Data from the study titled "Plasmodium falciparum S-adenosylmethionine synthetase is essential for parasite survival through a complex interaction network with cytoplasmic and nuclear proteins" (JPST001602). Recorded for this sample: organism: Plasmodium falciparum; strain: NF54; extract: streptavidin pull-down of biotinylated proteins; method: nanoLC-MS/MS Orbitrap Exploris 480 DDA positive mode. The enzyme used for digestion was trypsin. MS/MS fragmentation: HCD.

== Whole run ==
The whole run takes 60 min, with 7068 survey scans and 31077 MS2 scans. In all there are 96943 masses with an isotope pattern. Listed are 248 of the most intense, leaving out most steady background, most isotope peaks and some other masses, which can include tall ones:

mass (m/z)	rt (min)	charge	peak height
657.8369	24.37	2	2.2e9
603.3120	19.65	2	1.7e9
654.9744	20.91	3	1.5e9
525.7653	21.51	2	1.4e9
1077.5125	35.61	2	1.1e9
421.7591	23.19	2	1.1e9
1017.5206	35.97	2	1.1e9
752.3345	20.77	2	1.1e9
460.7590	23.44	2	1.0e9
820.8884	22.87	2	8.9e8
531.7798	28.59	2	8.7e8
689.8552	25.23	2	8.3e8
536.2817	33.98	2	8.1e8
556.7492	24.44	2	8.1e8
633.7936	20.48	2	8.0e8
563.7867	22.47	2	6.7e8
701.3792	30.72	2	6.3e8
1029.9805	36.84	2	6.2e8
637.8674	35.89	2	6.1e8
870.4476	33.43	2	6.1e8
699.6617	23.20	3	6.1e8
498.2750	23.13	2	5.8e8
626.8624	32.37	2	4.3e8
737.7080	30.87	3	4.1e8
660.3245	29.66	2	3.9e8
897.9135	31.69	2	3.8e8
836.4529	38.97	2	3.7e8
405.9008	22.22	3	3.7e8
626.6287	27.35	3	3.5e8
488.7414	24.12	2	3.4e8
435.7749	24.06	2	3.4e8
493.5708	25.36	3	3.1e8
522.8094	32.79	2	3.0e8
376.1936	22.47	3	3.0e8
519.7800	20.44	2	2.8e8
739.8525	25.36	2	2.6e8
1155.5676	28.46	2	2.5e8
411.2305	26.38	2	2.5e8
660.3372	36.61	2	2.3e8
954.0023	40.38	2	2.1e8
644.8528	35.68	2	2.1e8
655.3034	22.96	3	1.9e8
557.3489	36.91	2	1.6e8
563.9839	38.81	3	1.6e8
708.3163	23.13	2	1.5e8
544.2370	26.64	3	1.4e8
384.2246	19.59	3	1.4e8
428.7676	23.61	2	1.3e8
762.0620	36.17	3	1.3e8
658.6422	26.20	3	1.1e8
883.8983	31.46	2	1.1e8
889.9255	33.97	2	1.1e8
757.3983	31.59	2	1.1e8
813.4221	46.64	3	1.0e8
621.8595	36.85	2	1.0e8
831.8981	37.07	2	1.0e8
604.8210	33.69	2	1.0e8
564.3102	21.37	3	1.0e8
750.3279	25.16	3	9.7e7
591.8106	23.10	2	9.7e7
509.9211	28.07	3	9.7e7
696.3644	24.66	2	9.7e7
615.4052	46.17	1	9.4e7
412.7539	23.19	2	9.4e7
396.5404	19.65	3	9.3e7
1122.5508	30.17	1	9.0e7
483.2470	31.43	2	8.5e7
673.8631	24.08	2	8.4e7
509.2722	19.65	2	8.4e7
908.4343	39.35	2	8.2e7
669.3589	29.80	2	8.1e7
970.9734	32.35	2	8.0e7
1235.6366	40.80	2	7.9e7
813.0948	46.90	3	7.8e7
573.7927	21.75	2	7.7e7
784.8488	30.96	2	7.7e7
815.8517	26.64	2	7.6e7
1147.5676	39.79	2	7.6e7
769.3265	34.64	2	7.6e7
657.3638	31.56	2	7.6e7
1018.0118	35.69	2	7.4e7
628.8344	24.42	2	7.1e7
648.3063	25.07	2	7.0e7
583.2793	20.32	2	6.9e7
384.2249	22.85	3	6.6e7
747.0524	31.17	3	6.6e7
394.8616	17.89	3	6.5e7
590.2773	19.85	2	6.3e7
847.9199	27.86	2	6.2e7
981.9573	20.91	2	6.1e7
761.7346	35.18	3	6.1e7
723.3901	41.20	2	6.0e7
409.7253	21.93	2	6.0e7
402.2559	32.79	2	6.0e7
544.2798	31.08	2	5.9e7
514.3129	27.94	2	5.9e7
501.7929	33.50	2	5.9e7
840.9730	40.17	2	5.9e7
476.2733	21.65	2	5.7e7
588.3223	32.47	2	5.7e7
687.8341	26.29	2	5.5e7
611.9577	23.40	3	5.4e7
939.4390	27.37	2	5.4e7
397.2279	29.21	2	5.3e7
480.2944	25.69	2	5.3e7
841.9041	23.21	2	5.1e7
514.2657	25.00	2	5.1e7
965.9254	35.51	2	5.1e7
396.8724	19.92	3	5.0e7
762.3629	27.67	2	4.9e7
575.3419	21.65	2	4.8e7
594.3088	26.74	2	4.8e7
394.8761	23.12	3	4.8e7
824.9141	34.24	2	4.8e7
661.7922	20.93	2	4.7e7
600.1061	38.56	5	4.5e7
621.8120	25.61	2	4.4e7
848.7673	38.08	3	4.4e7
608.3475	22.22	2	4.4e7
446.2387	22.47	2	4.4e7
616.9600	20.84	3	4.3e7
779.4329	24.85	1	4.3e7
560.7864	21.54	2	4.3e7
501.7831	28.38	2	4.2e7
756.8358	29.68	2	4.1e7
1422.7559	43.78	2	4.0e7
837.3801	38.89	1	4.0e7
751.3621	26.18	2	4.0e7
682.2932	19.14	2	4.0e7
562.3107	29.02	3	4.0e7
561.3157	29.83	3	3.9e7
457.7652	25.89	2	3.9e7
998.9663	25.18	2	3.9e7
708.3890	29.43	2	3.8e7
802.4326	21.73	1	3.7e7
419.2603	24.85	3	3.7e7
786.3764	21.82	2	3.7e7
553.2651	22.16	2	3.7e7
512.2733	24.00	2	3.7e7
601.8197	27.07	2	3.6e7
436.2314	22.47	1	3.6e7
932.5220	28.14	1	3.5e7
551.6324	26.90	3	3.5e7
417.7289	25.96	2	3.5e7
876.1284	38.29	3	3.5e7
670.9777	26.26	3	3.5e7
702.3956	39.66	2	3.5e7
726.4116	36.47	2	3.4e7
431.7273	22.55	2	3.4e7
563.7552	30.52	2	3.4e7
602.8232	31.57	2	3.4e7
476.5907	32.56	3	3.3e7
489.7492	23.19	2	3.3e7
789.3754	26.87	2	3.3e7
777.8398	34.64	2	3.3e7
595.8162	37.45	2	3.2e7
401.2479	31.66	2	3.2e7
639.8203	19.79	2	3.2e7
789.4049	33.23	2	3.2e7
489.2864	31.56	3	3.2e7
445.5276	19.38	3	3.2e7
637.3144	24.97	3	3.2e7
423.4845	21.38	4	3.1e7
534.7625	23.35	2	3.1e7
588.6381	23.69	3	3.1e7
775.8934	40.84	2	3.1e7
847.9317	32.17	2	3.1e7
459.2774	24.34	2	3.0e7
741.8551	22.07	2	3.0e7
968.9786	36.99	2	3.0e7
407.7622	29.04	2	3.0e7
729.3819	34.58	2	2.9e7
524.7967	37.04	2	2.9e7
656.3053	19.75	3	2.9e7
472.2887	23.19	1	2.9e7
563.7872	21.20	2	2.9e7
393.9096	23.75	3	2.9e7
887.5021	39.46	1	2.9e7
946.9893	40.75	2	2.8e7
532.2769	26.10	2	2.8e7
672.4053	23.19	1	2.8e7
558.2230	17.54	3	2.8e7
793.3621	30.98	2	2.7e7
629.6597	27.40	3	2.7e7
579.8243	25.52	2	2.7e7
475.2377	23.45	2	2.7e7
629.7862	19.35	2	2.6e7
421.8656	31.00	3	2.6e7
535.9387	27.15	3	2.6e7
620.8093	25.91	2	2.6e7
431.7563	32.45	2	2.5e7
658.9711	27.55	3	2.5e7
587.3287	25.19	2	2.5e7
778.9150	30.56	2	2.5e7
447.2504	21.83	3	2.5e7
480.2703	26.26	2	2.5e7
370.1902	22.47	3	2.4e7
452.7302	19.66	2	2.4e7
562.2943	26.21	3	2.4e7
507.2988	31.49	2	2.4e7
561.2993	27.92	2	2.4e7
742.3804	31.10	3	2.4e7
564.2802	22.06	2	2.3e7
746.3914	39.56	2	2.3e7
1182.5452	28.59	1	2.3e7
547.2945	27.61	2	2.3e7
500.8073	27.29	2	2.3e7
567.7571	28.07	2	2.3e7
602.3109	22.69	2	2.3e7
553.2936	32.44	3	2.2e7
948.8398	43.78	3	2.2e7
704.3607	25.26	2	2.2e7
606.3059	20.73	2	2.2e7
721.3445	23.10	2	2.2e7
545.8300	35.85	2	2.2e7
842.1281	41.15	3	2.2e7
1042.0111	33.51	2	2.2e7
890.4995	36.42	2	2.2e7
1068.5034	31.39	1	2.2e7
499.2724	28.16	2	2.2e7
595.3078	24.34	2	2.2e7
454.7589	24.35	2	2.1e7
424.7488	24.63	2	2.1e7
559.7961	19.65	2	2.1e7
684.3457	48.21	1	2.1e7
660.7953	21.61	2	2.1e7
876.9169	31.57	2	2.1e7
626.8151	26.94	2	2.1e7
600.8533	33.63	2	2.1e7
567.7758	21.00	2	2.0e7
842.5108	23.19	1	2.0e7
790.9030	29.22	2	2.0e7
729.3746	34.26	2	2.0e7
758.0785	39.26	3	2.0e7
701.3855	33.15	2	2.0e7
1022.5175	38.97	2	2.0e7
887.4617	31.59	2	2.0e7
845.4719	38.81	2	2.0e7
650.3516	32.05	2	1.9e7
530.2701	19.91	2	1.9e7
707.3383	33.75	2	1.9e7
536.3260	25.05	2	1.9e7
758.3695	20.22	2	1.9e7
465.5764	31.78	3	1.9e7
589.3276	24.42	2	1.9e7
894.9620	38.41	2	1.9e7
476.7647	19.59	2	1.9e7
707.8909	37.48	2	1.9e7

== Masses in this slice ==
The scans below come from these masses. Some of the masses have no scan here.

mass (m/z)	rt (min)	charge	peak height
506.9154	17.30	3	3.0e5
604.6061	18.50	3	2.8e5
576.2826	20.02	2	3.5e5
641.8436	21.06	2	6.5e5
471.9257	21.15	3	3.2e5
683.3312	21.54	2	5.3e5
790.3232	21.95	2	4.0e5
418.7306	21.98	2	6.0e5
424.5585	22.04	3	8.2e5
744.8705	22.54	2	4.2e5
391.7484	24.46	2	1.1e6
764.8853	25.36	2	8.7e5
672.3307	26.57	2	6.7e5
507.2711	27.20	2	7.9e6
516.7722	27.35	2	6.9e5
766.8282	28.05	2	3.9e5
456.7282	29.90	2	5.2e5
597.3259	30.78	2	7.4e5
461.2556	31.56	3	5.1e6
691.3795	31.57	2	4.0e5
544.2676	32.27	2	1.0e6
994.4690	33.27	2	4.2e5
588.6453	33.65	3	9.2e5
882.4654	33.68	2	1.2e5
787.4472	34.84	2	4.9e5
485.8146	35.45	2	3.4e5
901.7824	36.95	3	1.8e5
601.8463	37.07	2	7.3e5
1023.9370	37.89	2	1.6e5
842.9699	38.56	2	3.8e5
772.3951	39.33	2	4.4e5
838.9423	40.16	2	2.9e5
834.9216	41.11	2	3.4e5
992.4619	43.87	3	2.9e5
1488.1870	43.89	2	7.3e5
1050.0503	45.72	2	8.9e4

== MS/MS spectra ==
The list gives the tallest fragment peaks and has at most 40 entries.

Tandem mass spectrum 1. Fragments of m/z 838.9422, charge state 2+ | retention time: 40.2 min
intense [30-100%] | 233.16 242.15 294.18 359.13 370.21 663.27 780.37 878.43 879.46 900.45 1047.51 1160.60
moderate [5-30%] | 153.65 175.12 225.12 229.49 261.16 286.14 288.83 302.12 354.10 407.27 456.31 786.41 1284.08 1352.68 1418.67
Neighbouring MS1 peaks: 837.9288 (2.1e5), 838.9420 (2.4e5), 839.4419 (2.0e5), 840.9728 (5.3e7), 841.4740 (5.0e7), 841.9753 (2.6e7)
Leading candidate: LQQFLFNESYIFK (high)
Ions assigned:
m/z 242.15: b2
m/z 1047.51: y8
m/z 233.16: int. FL-CO
m/z 294.18: y2
m/z 370.21: b3
m/z 900.45: y7
m/z 1160.60: y9
m/z 225.12: b2-NH3
m/z 261.16: int. FL

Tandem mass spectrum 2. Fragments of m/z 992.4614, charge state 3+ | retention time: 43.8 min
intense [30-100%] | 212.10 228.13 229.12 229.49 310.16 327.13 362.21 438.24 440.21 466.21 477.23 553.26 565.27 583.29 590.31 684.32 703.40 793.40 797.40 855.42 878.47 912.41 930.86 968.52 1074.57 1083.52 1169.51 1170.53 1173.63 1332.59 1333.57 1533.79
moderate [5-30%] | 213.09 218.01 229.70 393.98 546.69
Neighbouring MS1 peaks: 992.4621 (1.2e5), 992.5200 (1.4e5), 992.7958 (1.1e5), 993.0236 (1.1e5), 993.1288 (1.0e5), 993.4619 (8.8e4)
Leading candidate: DPNITSINLDLFDANYEQDLMDYQK (high)
Ions assigned:
m/z 553.26: y4
m/z 327.13: b3
m/z 1332.59: y10
m/z 1169.51: y9
m/z 440.21: b4
m/z 912.41: y7
m/z 968.52: b9
m/z 1083.52: b10
m/z 438.24: y3
m/z 855.42: b8
m/z 797.40: y6
m/z 213.09: b2

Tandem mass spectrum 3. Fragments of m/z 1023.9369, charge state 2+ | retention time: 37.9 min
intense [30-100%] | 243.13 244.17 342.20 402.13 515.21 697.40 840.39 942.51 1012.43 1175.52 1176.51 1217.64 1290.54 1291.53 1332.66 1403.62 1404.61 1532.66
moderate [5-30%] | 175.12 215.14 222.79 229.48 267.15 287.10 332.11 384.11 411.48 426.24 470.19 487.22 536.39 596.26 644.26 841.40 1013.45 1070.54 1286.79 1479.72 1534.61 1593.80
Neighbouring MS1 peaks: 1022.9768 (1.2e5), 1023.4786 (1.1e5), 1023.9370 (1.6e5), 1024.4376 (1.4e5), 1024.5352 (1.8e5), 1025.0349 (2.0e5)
Leading candidate: N(deam)GNDIEIDYGDMINC(cam)FR (medium); NGN(deam)DIEIDYGDMINC(cam)FR (very low)
These differ only in where the modification sits.
Ions assigned (first sequence):
m/z 1290.54: y10
m/z 402.13: b4
m/z 1532.66: y12
m/z 1403.62: y11
m/z 1012.43: y8
m/z 840.39: y6
m/z 515.21: b5
m/z 644.26: b6
m/z 384.11: b4-H2O
m/z 487.22: a5
m/z 596.26: y4
m/z 287.10: b3
m/z 175.12: y1

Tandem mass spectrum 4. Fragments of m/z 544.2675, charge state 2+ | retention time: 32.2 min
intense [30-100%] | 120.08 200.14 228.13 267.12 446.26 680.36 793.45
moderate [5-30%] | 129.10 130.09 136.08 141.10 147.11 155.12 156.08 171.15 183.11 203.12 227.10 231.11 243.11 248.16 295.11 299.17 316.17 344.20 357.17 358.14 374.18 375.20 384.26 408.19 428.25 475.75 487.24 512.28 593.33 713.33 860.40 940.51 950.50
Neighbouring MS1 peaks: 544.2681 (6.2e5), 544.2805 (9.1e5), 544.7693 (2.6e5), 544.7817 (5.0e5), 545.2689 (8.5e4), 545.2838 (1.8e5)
Leading candidate: NIFPEMISH (high)
Ions assigned:
m/z 200.14: a2
m/z 120.08: imm. F
m/z 228.13: b2
m/z 713.33: y6
m/z 243.11: y2
m/z 156.08: y1
m/z 860.40: y7
m/z 357.17: y6++
m/z 358.14: int. PEM
m/z 487.24: y4
m/z 374.18: int. FPE
m/z 375.20: b3

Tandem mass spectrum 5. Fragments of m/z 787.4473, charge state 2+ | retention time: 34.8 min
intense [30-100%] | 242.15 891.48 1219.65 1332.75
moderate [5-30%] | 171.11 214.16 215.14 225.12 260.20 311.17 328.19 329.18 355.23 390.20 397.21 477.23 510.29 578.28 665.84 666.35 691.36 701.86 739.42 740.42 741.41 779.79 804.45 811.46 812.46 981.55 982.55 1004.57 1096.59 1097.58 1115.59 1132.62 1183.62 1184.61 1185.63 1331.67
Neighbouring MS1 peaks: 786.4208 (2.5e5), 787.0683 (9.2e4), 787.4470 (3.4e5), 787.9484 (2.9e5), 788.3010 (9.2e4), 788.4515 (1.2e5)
Leading candidate: LQISQLSILTSNEK (high)
Ions assigned:
m/z 242.15: b2
m/z 1219.65: y11
m/z 891.48: y8
m/z 1332.75: y12
m/z 691.36: y6
m/z 1004.57: y9
m/z 225.12: b2-NH3
m/z 578.28: y5
m/z 477.23: y4
m/z 215.14: int. LT
m/z 355.23: b3
m/z 1132.62: y10
m/z 311.17: int. QIS-H2O
m/z 804.45: y7
m/z 329.18: int. QIS
m/z 1115.59: y10-NH3
m/z 390.20: y3
m/z 214.16: a2

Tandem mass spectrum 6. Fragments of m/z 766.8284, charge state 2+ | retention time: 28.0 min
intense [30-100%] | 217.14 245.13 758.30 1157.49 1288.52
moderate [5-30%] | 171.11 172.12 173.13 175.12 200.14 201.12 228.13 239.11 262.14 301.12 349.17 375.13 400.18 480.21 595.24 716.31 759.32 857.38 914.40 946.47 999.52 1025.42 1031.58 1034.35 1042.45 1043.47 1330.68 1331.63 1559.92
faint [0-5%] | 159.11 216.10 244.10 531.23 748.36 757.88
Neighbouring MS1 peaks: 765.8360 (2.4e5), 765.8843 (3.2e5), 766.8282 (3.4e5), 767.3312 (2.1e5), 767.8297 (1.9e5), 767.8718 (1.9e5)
Leading candidate: MLMDQGVYDMSDK (high)
Ions assigned:
m/z 217.14: a2
m/z 758.30: y6
m/z 245.13: b2
m/z 1288.52: y11
m/z 1157.49: y10
m/z 914.40: y8
m/z 1025.42: y9-NH3
m/z 480.21: y4
m/z 349.17: y3
m/z 595.24: y5
m/z 375.13: int. MDQ
m/z 1042.45: y9
m/z 262.14: y2
m/z 857.38: y7
m/z 301.12: int. DQG
m/z 400.18: int. DQGV
m/z 216.10: int. DQ-CO
m/z 244.10: int. DQ

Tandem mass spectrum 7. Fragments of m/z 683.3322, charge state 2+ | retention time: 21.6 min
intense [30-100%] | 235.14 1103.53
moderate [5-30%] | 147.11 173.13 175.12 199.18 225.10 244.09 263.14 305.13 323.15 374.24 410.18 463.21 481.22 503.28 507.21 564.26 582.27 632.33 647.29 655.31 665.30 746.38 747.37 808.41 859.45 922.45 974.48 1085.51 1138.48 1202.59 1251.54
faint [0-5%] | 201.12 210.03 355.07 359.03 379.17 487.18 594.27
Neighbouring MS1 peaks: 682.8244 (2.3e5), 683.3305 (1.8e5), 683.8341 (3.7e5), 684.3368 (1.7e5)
Leading candidate: YVEDINEENIK (high)
Ions assigned:
m/z 235.14: a2
m/z 1103.53: y9
m/z 746.38: y6
m/z 263.14: b2
m/z 974.48: y8
m/z 147.11: y1
m/z 374.24: y3
m/z 859.45: y7
m/z 1202.59: y10
m/z 1085.51: y9-H2O
m/z 632.33: y5
m/z 507.21: b4
m/z 244.09: int. NE
m/z 503.28: y4

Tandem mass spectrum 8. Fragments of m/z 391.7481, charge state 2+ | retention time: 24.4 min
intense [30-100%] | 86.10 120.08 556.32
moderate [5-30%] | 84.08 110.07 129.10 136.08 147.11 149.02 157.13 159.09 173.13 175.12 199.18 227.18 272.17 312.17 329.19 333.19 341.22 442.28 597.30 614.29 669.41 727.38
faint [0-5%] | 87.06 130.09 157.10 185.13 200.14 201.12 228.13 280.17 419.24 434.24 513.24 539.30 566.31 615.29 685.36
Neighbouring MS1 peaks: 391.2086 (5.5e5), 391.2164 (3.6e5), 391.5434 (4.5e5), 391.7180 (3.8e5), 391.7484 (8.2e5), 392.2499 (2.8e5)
Leading candidate: ILNIPGR (high)
Ions assigned:
m/z 86.10: imm. L/I
m/z 556.32: y5
m/z 199.18: a2
m/z 329.19: y3
m/z 669.41: y6
m/z 312.17: y3-NH3
m/z 442.28: y4
m/z 175.12: y1
m/z 227.18: b2
m/z 341.22: b3
m/z 539.30: y5-NH3
m/z 228.13: int. LN
m/z 200.14: int. LN-CO
m/z 87.06: imm. N

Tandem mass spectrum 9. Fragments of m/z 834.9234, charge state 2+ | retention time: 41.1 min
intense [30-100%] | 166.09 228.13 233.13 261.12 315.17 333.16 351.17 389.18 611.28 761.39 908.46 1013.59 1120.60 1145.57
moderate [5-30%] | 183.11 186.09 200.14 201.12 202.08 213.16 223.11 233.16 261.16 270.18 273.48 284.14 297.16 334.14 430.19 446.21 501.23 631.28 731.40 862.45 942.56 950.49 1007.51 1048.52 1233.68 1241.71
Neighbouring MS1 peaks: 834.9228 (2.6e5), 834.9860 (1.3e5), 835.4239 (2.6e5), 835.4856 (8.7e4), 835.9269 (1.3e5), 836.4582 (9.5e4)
Leading candidate: FLADSNIPSIPYQGF (fairly high)
Ions assigned:
m/z 611.28: y5
m/z 389.18: int. PYQ
m/z 333.16: y3-H2O
m/z 315.17: int. SNI
m/z 351.17: y3
m/z 166.09: y1
m/z 761.39: b7
m/z 908.46: y8
m/z 261.16: b2
m/z 430.19: int. DSNI
m/z 631.28: b6-NH3
m/z 334.14: y3-NH3
m/z 223.11: y2
m/z 446.21: int. PYQG
m/z 297.16: int. SNI-H2O

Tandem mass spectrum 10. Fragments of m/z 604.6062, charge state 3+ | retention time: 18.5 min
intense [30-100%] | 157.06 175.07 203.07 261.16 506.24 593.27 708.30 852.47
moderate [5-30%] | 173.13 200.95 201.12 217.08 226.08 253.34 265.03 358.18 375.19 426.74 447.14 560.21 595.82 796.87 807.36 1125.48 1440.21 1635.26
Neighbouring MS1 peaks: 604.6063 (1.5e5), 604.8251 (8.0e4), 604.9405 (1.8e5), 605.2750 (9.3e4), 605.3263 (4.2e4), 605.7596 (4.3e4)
Leading candidate: SDEDIKDTTVDSMNNK (high)
Ions assigned:
m/z 708.30: y6
m/z 203.07: b2
m/z 593.27: y5
m/z 506.24: y4
m/z 175.07: a2
m/z 261.16: y2
m/z 807.36: y7
m/z 447.14: b4
m/z 375.19: y3
m/z 796.87: y14-NH3++
m/z 201.12: int. TV
m/z 560.21: b5
m/z 217.08: int. DT
m/z 173.13: int. TV-CO
m/z 358.18: y3-NH3

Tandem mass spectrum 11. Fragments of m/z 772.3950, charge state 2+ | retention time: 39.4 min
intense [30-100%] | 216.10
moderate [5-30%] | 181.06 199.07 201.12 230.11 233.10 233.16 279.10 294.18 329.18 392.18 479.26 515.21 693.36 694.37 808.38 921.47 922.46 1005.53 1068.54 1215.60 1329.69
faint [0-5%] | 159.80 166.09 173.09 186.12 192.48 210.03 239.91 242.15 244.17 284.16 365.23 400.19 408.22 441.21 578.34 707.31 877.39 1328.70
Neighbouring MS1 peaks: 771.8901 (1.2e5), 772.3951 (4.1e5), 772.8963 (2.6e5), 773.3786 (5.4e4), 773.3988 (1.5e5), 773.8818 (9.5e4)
Leading candidate: SQIFFIDDVNAFK (high)
Ions assigned:
m/z 216.10: b2
m/z 1215.60: y10
m/z 1068.54: y9
m/z 329.18: b3
m/z 921.47: y8
m/z 808.38: y7
m/z 479.26: y4
m/z 693.36: y6
m/z 294.18: y2
m/z 199.07: b2-NH3
m/z 242.15: int. QI
m/z 578.34: y5
m/z 1328.70: y11
m/z 365.23: y3

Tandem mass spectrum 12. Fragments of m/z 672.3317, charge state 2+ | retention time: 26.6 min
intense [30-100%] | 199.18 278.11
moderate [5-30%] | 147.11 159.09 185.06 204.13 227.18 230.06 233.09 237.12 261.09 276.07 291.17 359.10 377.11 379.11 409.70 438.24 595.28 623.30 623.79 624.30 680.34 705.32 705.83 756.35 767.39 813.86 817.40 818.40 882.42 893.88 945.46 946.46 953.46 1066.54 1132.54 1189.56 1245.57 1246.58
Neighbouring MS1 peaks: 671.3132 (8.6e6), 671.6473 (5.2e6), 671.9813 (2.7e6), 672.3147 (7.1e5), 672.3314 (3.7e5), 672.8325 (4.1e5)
Leading candidate: YNIADSYEQLK (fairly high)
Ions assigned:
m/z 278.11: b2
m/z 953.46: y8
m/z 147.11: y1
m/z 882.42: y7
m/z 1066.54: y9
m/z 767.39: y6
m/z 261.09: b2-NH3
Likely co-fragmented peptide: IIC(cam)DTYGGWGAHGGGAFSGK/3 at m/z 670.98, with y2 204.13, b2 227.18, y3 291.17, y4 438.24, y8 680.34, y9 817.40, y11 945.46, y14 1245.57

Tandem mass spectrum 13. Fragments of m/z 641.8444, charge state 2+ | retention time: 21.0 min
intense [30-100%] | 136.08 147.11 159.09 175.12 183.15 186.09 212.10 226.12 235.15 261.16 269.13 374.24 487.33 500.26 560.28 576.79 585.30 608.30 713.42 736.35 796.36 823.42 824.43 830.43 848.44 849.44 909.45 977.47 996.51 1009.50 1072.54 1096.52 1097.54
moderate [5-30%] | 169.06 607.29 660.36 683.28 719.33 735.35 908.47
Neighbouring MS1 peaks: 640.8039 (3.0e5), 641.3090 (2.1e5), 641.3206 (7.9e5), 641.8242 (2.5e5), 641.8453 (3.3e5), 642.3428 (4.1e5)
Leading candidate: LPNQNNDILNK (high)
Ions assigned:
m/z 261.16: y2
m/z 585.30: y10++
m/z 147.11: y1
m/z 796.36: b7
m/z 1072.54: y9
m/z 374.24: y3
m/z 830.43: y7
m/z 183.15: a2
m/z 909.45: b8
m/z 487.33: y4
m/z 576.79: y10-NH3++
m/z 683.28: int. PNQNND

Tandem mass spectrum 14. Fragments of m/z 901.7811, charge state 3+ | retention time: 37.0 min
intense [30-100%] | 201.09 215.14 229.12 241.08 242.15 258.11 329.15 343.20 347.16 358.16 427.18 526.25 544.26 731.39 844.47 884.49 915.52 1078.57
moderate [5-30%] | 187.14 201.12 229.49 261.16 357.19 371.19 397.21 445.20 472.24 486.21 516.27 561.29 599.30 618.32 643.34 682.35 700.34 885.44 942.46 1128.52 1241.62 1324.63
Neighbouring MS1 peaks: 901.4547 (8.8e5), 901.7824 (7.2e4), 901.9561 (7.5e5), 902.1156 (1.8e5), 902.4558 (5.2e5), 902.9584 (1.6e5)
Leading candidate: LYKPIC(cam)SLNEDEYYALIEEVNK (fairly high)
Ions assigned:
m/z 343.20: y3-NH3
m/z 915.52: y8
m/z 358.16: int. EEV
m/z 844.47: y7
m/z 731.39: y6
m/z 1078.57: y9
m/z 618.32: y5
m/z 472.24: y4-NH3
m/z 1241.62: y10
m/z 357.19: y6-H2O++
m/z 261.16: y2

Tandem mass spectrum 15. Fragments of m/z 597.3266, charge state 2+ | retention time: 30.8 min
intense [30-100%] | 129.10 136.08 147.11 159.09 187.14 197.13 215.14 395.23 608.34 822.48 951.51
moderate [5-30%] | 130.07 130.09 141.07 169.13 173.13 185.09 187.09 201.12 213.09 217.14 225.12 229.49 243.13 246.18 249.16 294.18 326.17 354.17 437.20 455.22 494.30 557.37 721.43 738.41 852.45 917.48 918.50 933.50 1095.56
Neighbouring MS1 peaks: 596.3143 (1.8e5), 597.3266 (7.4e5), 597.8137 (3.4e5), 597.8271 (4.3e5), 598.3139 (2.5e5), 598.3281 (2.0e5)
Leading candidate: ELETLNVTFK (high)
Ions assigned:
m/z 215.14: a2
m/z 951.51: y8
m/z 147.11: y1
m/z 822.48: y7
m/z 129.10: y1-H2O
m/z 608.34: y5
m/z 395.23: y3
m/z 130.09: y1-NH3
m/z 721.43: y6
m/z 294.18: y2
m/z 225.12: b2-H2O
m/z 243.13: b2
m/z 494.30: y4
m/z 354.17: b3-H2O
m/z 933.50: y8-H2O
m/z 455.22: b4-H2O
m/z 201.12: int. VT
m/z 173.13: int. VT-CO

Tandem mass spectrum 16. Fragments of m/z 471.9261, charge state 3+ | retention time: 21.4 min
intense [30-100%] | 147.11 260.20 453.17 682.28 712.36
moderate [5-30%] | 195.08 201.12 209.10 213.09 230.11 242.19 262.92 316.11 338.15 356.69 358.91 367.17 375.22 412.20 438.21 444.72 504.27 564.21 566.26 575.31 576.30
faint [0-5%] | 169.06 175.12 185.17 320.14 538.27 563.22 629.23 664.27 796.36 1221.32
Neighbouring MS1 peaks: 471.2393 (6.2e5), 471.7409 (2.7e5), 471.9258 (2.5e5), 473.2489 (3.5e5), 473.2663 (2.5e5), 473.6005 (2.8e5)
Leading candidate: no peptide assigned

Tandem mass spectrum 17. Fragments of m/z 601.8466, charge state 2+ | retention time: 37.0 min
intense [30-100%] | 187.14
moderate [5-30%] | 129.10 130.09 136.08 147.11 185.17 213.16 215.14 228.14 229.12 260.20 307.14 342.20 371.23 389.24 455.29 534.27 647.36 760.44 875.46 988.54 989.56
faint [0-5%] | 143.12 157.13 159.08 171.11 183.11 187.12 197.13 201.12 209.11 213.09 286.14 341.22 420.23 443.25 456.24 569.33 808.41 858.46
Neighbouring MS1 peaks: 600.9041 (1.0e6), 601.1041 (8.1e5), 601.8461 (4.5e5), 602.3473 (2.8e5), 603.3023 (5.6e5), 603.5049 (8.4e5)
Leading candidate: TIIDIINLC(cam)K (high)
Ions assigned:
m/z 187.14: a2
m/z 342.20: int. IID
m/z 215.14: b2
m/z 988.54: y8
m/z 129.10: y1-H2O
m/z 875.46: y7
m/z 307.14: y2
m/z 147.11: y1
m/z 647.36: y5
m/z 534.27: y4
m/z 760.44: y6
m/z 130.09: y1-NH3
m/z 228.14: int. IN
m/z 229.12: int. ID
m/z 455.29: int. IIDI
m/z 456.24: int. DIIN
m/z 420.23: y3
m/z 201.12: int. ID-CO
m/z 443.25: b4
m/z 197.13: b2-H2O
m/z 341.22: int. IIN

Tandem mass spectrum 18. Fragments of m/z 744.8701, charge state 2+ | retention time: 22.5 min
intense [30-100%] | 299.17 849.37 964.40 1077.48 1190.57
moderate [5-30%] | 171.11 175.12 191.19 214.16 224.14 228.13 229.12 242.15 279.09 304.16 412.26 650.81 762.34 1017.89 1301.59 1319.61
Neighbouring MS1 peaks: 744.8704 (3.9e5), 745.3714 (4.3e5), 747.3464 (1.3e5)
Leading candidate: AVQLLDSSNQEER (high)
Ions assigned:
m/z 964.40: y8
m/z 1077.48: y9
m/z 299.17: b3
m/z 849.37: y7
m/z 1190.57: y10
m/z 171.11: b2
m/z 412.26: b4
m/z 762.34: y6
m/z 175.12: y1
m/z 242.15: int. QL
m/z 214.16: int. QL-CO
m/z 650.81: y11-H2O++
m/z 304.16: y2
m/z 228.13: int. VQ
m/z 1301.59: y11-NH3
m/z 229.12: int. LD

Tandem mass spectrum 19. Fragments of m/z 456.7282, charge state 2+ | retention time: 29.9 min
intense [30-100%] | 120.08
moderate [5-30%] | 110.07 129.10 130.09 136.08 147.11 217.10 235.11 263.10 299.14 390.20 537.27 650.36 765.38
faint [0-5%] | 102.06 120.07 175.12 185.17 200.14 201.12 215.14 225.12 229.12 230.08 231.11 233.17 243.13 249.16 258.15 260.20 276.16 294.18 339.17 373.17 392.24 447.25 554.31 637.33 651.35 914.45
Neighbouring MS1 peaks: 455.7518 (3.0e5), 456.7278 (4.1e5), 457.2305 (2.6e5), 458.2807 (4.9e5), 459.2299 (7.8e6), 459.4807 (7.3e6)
Leading candidate: FDLFNEK (high)
Ions assigned:
m/z 120.08: imm. F
m/z 235.11: a2
m/z 765.38: y6
m/z 650.36: y5
m/z 129.10: y1-H2O
m/z 147.11: y1
m/z 537.27: y4
m/z 263.10: b2
m/z 390.20: y3
m/z 130.09: y1-NH3
m/z 373.17: y3-NH3
m/z 276.16: y2
m/z 258.15: y2-H2O
m/z 102.06: imm. E
m/z 229.12: int. DL
m/z 201.12: int. DL-CO

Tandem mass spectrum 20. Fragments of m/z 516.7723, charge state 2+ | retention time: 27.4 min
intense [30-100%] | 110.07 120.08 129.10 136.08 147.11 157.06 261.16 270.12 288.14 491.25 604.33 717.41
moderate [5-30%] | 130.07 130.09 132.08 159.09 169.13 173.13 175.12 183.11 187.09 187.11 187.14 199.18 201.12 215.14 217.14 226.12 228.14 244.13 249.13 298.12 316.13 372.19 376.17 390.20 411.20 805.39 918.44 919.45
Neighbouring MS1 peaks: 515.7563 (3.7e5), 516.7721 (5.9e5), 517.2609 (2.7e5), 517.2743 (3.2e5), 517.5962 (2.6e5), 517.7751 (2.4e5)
Leading candidate: EWILTENK (high)
Ions assigned:
m/z 604.33: y5
m/z 129.10: y1-H2O
m/z 491.25: y4
m/z 261.16: y2
m/z 717.41: y6
m/z 147.11: y1
m/z 288.14: a2
m/z 316.13: b2
m/z 130.09: y1-NH3
m/z 298.12: b2-H2O
m/z 215.14: int. LT
m/z 159.09: imm. W
m/z 372.19: y3-H2O
m/z 390.20: y3
m/z 244.13: y2-NH3
m/z 187.14: int. LT-CO

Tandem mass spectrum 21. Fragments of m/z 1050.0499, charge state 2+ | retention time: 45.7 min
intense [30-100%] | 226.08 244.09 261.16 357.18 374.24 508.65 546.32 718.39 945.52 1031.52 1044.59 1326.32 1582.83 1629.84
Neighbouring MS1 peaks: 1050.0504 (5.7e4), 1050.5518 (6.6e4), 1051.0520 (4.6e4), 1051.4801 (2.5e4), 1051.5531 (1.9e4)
Leading candidate: ENILNDNEIVNIMNVLNK (fairly high)
Ions assigned:
m/z 244.09: b2
m/z 945.52: y8
m/z 357.18: b3
m/z 718.39: y6
m/z 374.24: y3
m/z 1044.59: y9
m/z 261.16: y2
m/z 1629.84: y14
m/z 226.08: b2-H2O

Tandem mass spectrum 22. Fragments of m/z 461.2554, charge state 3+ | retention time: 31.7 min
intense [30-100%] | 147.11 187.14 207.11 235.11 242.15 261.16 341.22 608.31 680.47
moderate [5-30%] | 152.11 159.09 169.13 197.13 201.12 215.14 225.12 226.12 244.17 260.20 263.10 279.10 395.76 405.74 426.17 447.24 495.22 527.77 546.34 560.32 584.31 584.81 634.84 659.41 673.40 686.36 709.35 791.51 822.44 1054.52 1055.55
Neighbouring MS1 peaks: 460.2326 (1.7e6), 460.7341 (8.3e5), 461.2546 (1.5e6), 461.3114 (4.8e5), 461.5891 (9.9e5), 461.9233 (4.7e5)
Leading candidate: LTLDEHLIWNK (high)
Ions assigned:
m/z 187.14: a2
m/z 147.11: y1
m/z 261.16: y2
m/z 215.14: b2
m/z 447.24: y3
m/z 709.35: b6
m/z 560.32: y4
m/z 159.09: imm. W
m/z 527.77: y8++
m/z 197.13: b2-H2O
m/z 495.22: int. LDEH
m/z 634.84: y10++
m/z 673.40: y5
m/z 405.74: y6++
m/z 584.81: y9++ M+1
m/z 584.31: y9++
m/z 1054.52: y8
m/z 822.44: b7

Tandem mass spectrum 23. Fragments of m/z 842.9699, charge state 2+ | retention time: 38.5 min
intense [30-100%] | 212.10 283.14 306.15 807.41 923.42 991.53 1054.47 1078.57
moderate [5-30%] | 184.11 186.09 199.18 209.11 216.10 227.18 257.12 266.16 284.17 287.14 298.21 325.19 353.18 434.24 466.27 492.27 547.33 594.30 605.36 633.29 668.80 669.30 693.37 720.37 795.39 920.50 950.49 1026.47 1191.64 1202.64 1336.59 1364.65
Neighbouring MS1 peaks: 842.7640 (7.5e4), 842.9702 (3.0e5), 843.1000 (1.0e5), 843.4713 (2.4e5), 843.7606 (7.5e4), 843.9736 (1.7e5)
Leading candidate: unassigned

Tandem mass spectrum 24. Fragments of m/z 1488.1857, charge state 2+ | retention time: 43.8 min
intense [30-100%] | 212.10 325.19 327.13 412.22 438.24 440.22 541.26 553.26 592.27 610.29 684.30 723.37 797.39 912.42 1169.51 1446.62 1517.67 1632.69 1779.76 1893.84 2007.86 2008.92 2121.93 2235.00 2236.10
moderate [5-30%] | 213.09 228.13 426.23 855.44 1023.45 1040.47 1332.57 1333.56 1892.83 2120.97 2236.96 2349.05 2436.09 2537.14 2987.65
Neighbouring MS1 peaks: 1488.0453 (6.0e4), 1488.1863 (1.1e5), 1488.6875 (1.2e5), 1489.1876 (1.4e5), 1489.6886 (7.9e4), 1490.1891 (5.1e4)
The same neutral mass as scan 2, in a different charge state and at about the same time. Recurring here: that scan's b4, b8, y3, y4, y6, y7, y9 and y10.
Leading candidate: DPNITSINLDLFDANYEQDLMDYQK (high)
Ions assigned:
m/z 327.13: b3
m/z 440.22: b4
m/z 1632.69: y13
m/z 1517.67: y12
m/z 412.22: a4
m/z 1779.76: y14
m/z 797.39: y6
m/z 541.26: b5
m/z 723.37: b7-H2O
m/z 2007.86: y16
m/z 553.26: y4
m/z 2235.00: y18
m/z 912.42: y7
m/z 610.29: b6-H2O
m/z 1893.84: y15 M+1
m/z 684.30: y5
m/z 325.19: int. PNI
m/z 1169.51: y9
m/z 1446.62: y11
m/z 212.10: int. PN
m/z 438.24: y3
m/z 1332.57: y10
m/z 1040.47: y8
m/z 1892.83: y15
m/z 426.23: int. PNIT
m/z 213.09: b2
m/z 2120.97: y17
m/z 228.13: int. NI
m/z 855.44: b8
m/z 1023.45: y8-NH3

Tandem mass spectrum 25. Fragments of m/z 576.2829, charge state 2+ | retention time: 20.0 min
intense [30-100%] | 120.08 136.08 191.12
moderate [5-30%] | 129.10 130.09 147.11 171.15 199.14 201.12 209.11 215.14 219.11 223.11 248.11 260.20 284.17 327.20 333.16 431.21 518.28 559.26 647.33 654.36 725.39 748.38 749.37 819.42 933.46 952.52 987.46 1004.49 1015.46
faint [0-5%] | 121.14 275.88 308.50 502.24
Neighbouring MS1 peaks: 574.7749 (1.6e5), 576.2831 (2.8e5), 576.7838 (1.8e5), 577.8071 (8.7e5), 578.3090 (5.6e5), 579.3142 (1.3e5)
Leading candidate: FANATEEELK (high)
Ions assigned:
m/z 120.08: imm. F
m/z 191.12: a2
m/z 933.46: y8
m/z 129.10: y1-H2O
m/z 219.11: b2
m/z 748.38: y6
m/z 147.11: y1
m/z 1004.49: y9
m/z 819.42: y7
m/z 130.09: y1-NH3
m/z 518.28: y4
m/z 260.20: y2
m/z 647.33: y5
m/z 333.16: b3
m/z 987.46: y9-NH3

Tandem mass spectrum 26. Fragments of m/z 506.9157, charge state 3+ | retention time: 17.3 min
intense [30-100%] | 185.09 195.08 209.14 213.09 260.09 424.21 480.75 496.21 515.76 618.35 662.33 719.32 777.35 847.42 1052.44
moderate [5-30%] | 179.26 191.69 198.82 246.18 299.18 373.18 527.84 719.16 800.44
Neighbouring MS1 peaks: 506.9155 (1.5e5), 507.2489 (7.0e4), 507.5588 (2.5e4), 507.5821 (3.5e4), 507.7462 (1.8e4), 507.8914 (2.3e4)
Leading candidate: ETDNVIKDEDNVK (fairly high)
Ions assigned:
m/z 719.32: y6
m/z 847.42: y7
m/z 213.09: b2-H2O
m/z 480.75: y8++
m/z 424.21: y7++
m/z 246.18: y2

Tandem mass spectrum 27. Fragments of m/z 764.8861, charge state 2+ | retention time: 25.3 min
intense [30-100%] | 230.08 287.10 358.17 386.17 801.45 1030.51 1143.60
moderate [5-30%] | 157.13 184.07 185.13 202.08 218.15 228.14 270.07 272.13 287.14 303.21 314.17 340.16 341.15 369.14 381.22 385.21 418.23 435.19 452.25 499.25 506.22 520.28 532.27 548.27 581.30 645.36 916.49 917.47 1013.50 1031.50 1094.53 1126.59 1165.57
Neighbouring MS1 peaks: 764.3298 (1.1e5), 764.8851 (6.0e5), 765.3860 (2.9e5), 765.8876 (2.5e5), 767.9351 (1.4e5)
Leading candidate: NDGVINDGVINDGVK (high)
Ions assigned:
m/z 230.08: b2
m/z 287.10: b3
m/z 1143.60: y11
m/z 1030.51: y10
m/z 386.17: b4
m/z 358.17: a4
m/z 801.45: y8
m/z 645.36: y6
m/z 385.21: int. DGVI
m/z 532.27: y5
m/z 303.21: y3
m/z 1094.53: b11-NH3
m/z 270.07: b3-NH3
m/z 202.08: a2
m/z 499.25: b5
m/z 369.14: b4-NH3
m/z 228.14: int. IN
m/z 418.23: y4

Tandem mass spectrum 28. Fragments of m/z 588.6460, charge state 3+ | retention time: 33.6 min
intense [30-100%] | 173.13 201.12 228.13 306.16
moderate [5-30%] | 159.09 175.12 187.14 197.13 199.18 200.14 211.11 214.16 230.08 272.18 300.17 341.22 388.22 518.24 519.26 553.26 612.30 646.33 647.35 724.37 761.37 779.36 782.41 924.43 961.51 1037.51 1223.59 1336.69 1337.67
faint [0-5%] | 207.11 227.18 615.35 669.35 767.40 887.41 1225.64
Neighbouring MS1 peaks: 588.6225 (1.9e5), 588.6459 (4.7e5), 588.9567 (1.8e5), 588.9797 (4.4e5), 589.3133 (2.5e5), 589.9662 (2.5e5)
Leading candidate: TVVQIWLYDKPDMR (high)
Ions assigned:
m/z 173.13: a2
m/z 306.16: y2
m/z 228.13: int. VQ
m/z 201.12: b2
m/z 924.43: y7
m/z 1223.59: y9
m/z 646.33: y5
m/z 1037.51: y8
m/z 612.30: y9++
m/z 761.37: y6
m/z 341.22: int. VQI
m/z 518.24: y4
m/z 175.12: y1
m/z 300.17: int. IW
m/z 272.18: int. IW-CO
m/z 724.37: y11-NH3++
m/z 782.41: y12++
m/z 159.09: imm. W
m/z 1336.69: y10
m/z 200.14: int. VQ-CO
m/z 519.26: y8++

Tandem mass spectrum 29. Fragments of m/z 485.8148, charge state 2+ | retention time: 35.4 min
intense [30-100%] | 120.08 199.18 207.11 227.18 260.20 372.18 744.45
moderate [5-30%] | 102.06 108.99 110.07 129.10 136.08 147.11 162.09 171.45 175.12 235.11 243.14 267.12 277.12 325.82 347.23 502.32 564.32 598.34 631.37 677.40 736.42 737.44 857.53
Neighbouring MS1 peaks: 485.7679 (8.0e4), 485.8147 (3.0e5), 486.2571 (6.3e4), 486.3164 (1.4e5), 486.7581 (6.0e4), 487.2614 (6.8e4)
Leading candidate: LIIEEIIK (low); ILIEEIIK (very low); IIIEELLK (very low)
The sequence fits with Ile and with Leu.
Ions assigned (first sequence):
m/z 199.18: a2
m/z 744.45: y6
m/z 372.18: int. IEE
m/z 227.18: b2
m/z 260.20: y2
m/z 243.14: int. IE
m/z 631.37: y5
m/z 129.10: y1-H2O
m/z 857.53: y7
m/z 502.32: y4
m/z 147.11: y1
m/z 598.34: b5
m/z 102.06: imm. E

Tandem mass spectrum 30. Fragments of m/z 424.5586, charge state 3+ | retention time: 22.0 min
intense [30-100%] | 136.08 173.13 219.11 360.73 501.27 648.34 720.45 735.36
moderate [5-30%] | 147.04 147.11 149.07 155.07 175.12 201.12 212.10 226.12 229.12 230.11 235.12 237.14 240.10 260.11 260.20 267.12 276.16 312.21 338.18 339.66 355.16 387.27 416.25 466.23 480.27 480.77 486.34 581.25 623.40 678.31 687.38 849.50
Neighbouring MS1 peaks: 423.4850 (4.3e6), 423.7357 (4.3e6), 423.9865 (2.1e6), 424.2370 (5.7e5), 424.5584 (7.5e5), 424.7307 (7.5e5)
Leading candidate: YMQEPHVIVR (high)
Ions assigned:
m/z 136.08: imm. Y
m/z 720.45: y6
m/z 360.73: y6++
m/z 267.12: a2
m/z 486.34: y4
m/z 175.12: y1
m/z 312.21: y5++
m/z 480.77: y8-NH3++
m/z 387.27: y3
m/z 849.50: y7
m/z 416.25: y7-H2O++
m/z 480.27: y8-H2O++
m/z 623.40: y5
m/z 355.16: int. QEP

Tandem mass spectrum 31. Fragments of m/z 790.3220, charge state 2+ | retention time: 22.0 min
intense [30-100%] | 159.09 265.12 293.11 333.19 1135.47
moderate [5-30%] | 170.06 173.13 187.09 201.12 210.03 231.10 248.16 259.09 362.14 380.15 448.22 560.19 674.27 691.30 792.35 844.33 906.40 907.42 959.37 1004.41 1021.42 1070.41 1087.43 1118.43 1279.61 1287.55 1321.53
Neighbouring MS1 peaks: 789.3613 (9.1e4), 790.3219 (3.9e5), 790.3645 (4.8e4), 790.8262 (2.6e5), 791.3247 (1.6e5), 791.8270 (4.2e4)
Leading candidate: EEWNDNTNEDWK (high)
Ions assigned:
m/z 159.09: imm. W
m/z 333.19: y2
m/z 1135.47: y9
m/z 1021.42: y8
m/z 259.09: b2
m/z 231.10: a2
m/z 906.40: y7
m/z 691.30: y5
m/z 1118.43: y9-NH3
m/z 1321.53: y10
m/z 448.22: y3
m/z 792.35: y6
m/z 1004.41: y8-NH3
m/z 674.27: y5-NH3

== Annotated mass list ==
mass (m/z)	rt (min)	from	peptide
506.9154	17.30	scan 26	ETDNVIKDEDNVK
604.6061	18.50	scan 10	SDEDIKDTTVDSMNNK
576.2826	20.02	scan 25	FANATEEELK
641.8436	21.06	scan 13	LPNQNNDILNK
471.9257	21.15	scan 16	no label
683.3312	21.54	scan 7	YVEDINEENIK
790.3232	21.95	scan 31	EEWNDNTNEDWK
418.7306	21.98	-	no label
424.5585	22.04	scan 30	YMQEPHVIVR
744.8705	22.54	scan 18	AVQLLDSSNQEER
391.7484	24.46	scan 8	ILNIPGR
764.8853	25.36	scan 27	NDGVINDGVINDGVK
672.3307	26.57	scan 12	YNIADSYEQLK
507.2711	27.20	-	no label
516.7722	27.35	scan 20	EWILTENK
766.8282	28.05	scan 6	MLMDQGVYDMSDK
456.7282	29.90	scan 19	FDLFNEK
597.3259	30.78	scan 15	ELETLNVTFK
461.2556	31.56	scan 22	LTLDEHLIWNK
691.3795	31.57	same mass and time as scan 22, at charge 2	LTLDEHLIWNK
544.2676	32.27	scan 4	NIFPEMISH
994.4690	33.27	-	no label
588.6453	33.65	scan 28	TVVQIWLYDKPDMR
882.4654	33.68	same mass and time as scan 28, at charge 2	TVVQIWLYDKPDMR
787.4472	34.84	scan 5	LQISQLSILTSNEK
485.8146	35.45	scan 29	LIIEEIIK (I or L uncertain)
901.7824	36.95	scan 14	LYKPIC(cam)SLNEDEYYALIEEVNK
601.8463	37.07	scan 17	TIIDIINLC(cam)K
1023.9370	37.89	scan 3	N(deam)GNDIEIDYGDMINC(cam)FR (site uncertain)
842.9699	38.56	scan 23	no label
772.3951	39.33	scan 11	SQIFFIDDVNAFK
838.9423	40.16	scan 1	LQQFLFNESYIFK
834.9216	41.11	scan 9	FLADSNIPSIPYQGF
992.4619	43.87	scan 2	DPNITSINLDLFDANYEQDLMDYQK
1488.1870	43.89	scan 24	DPNITSINLDLFDANYEQDLMDYQK
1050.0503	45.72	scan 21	ENILNDNEIVNIMNVLNK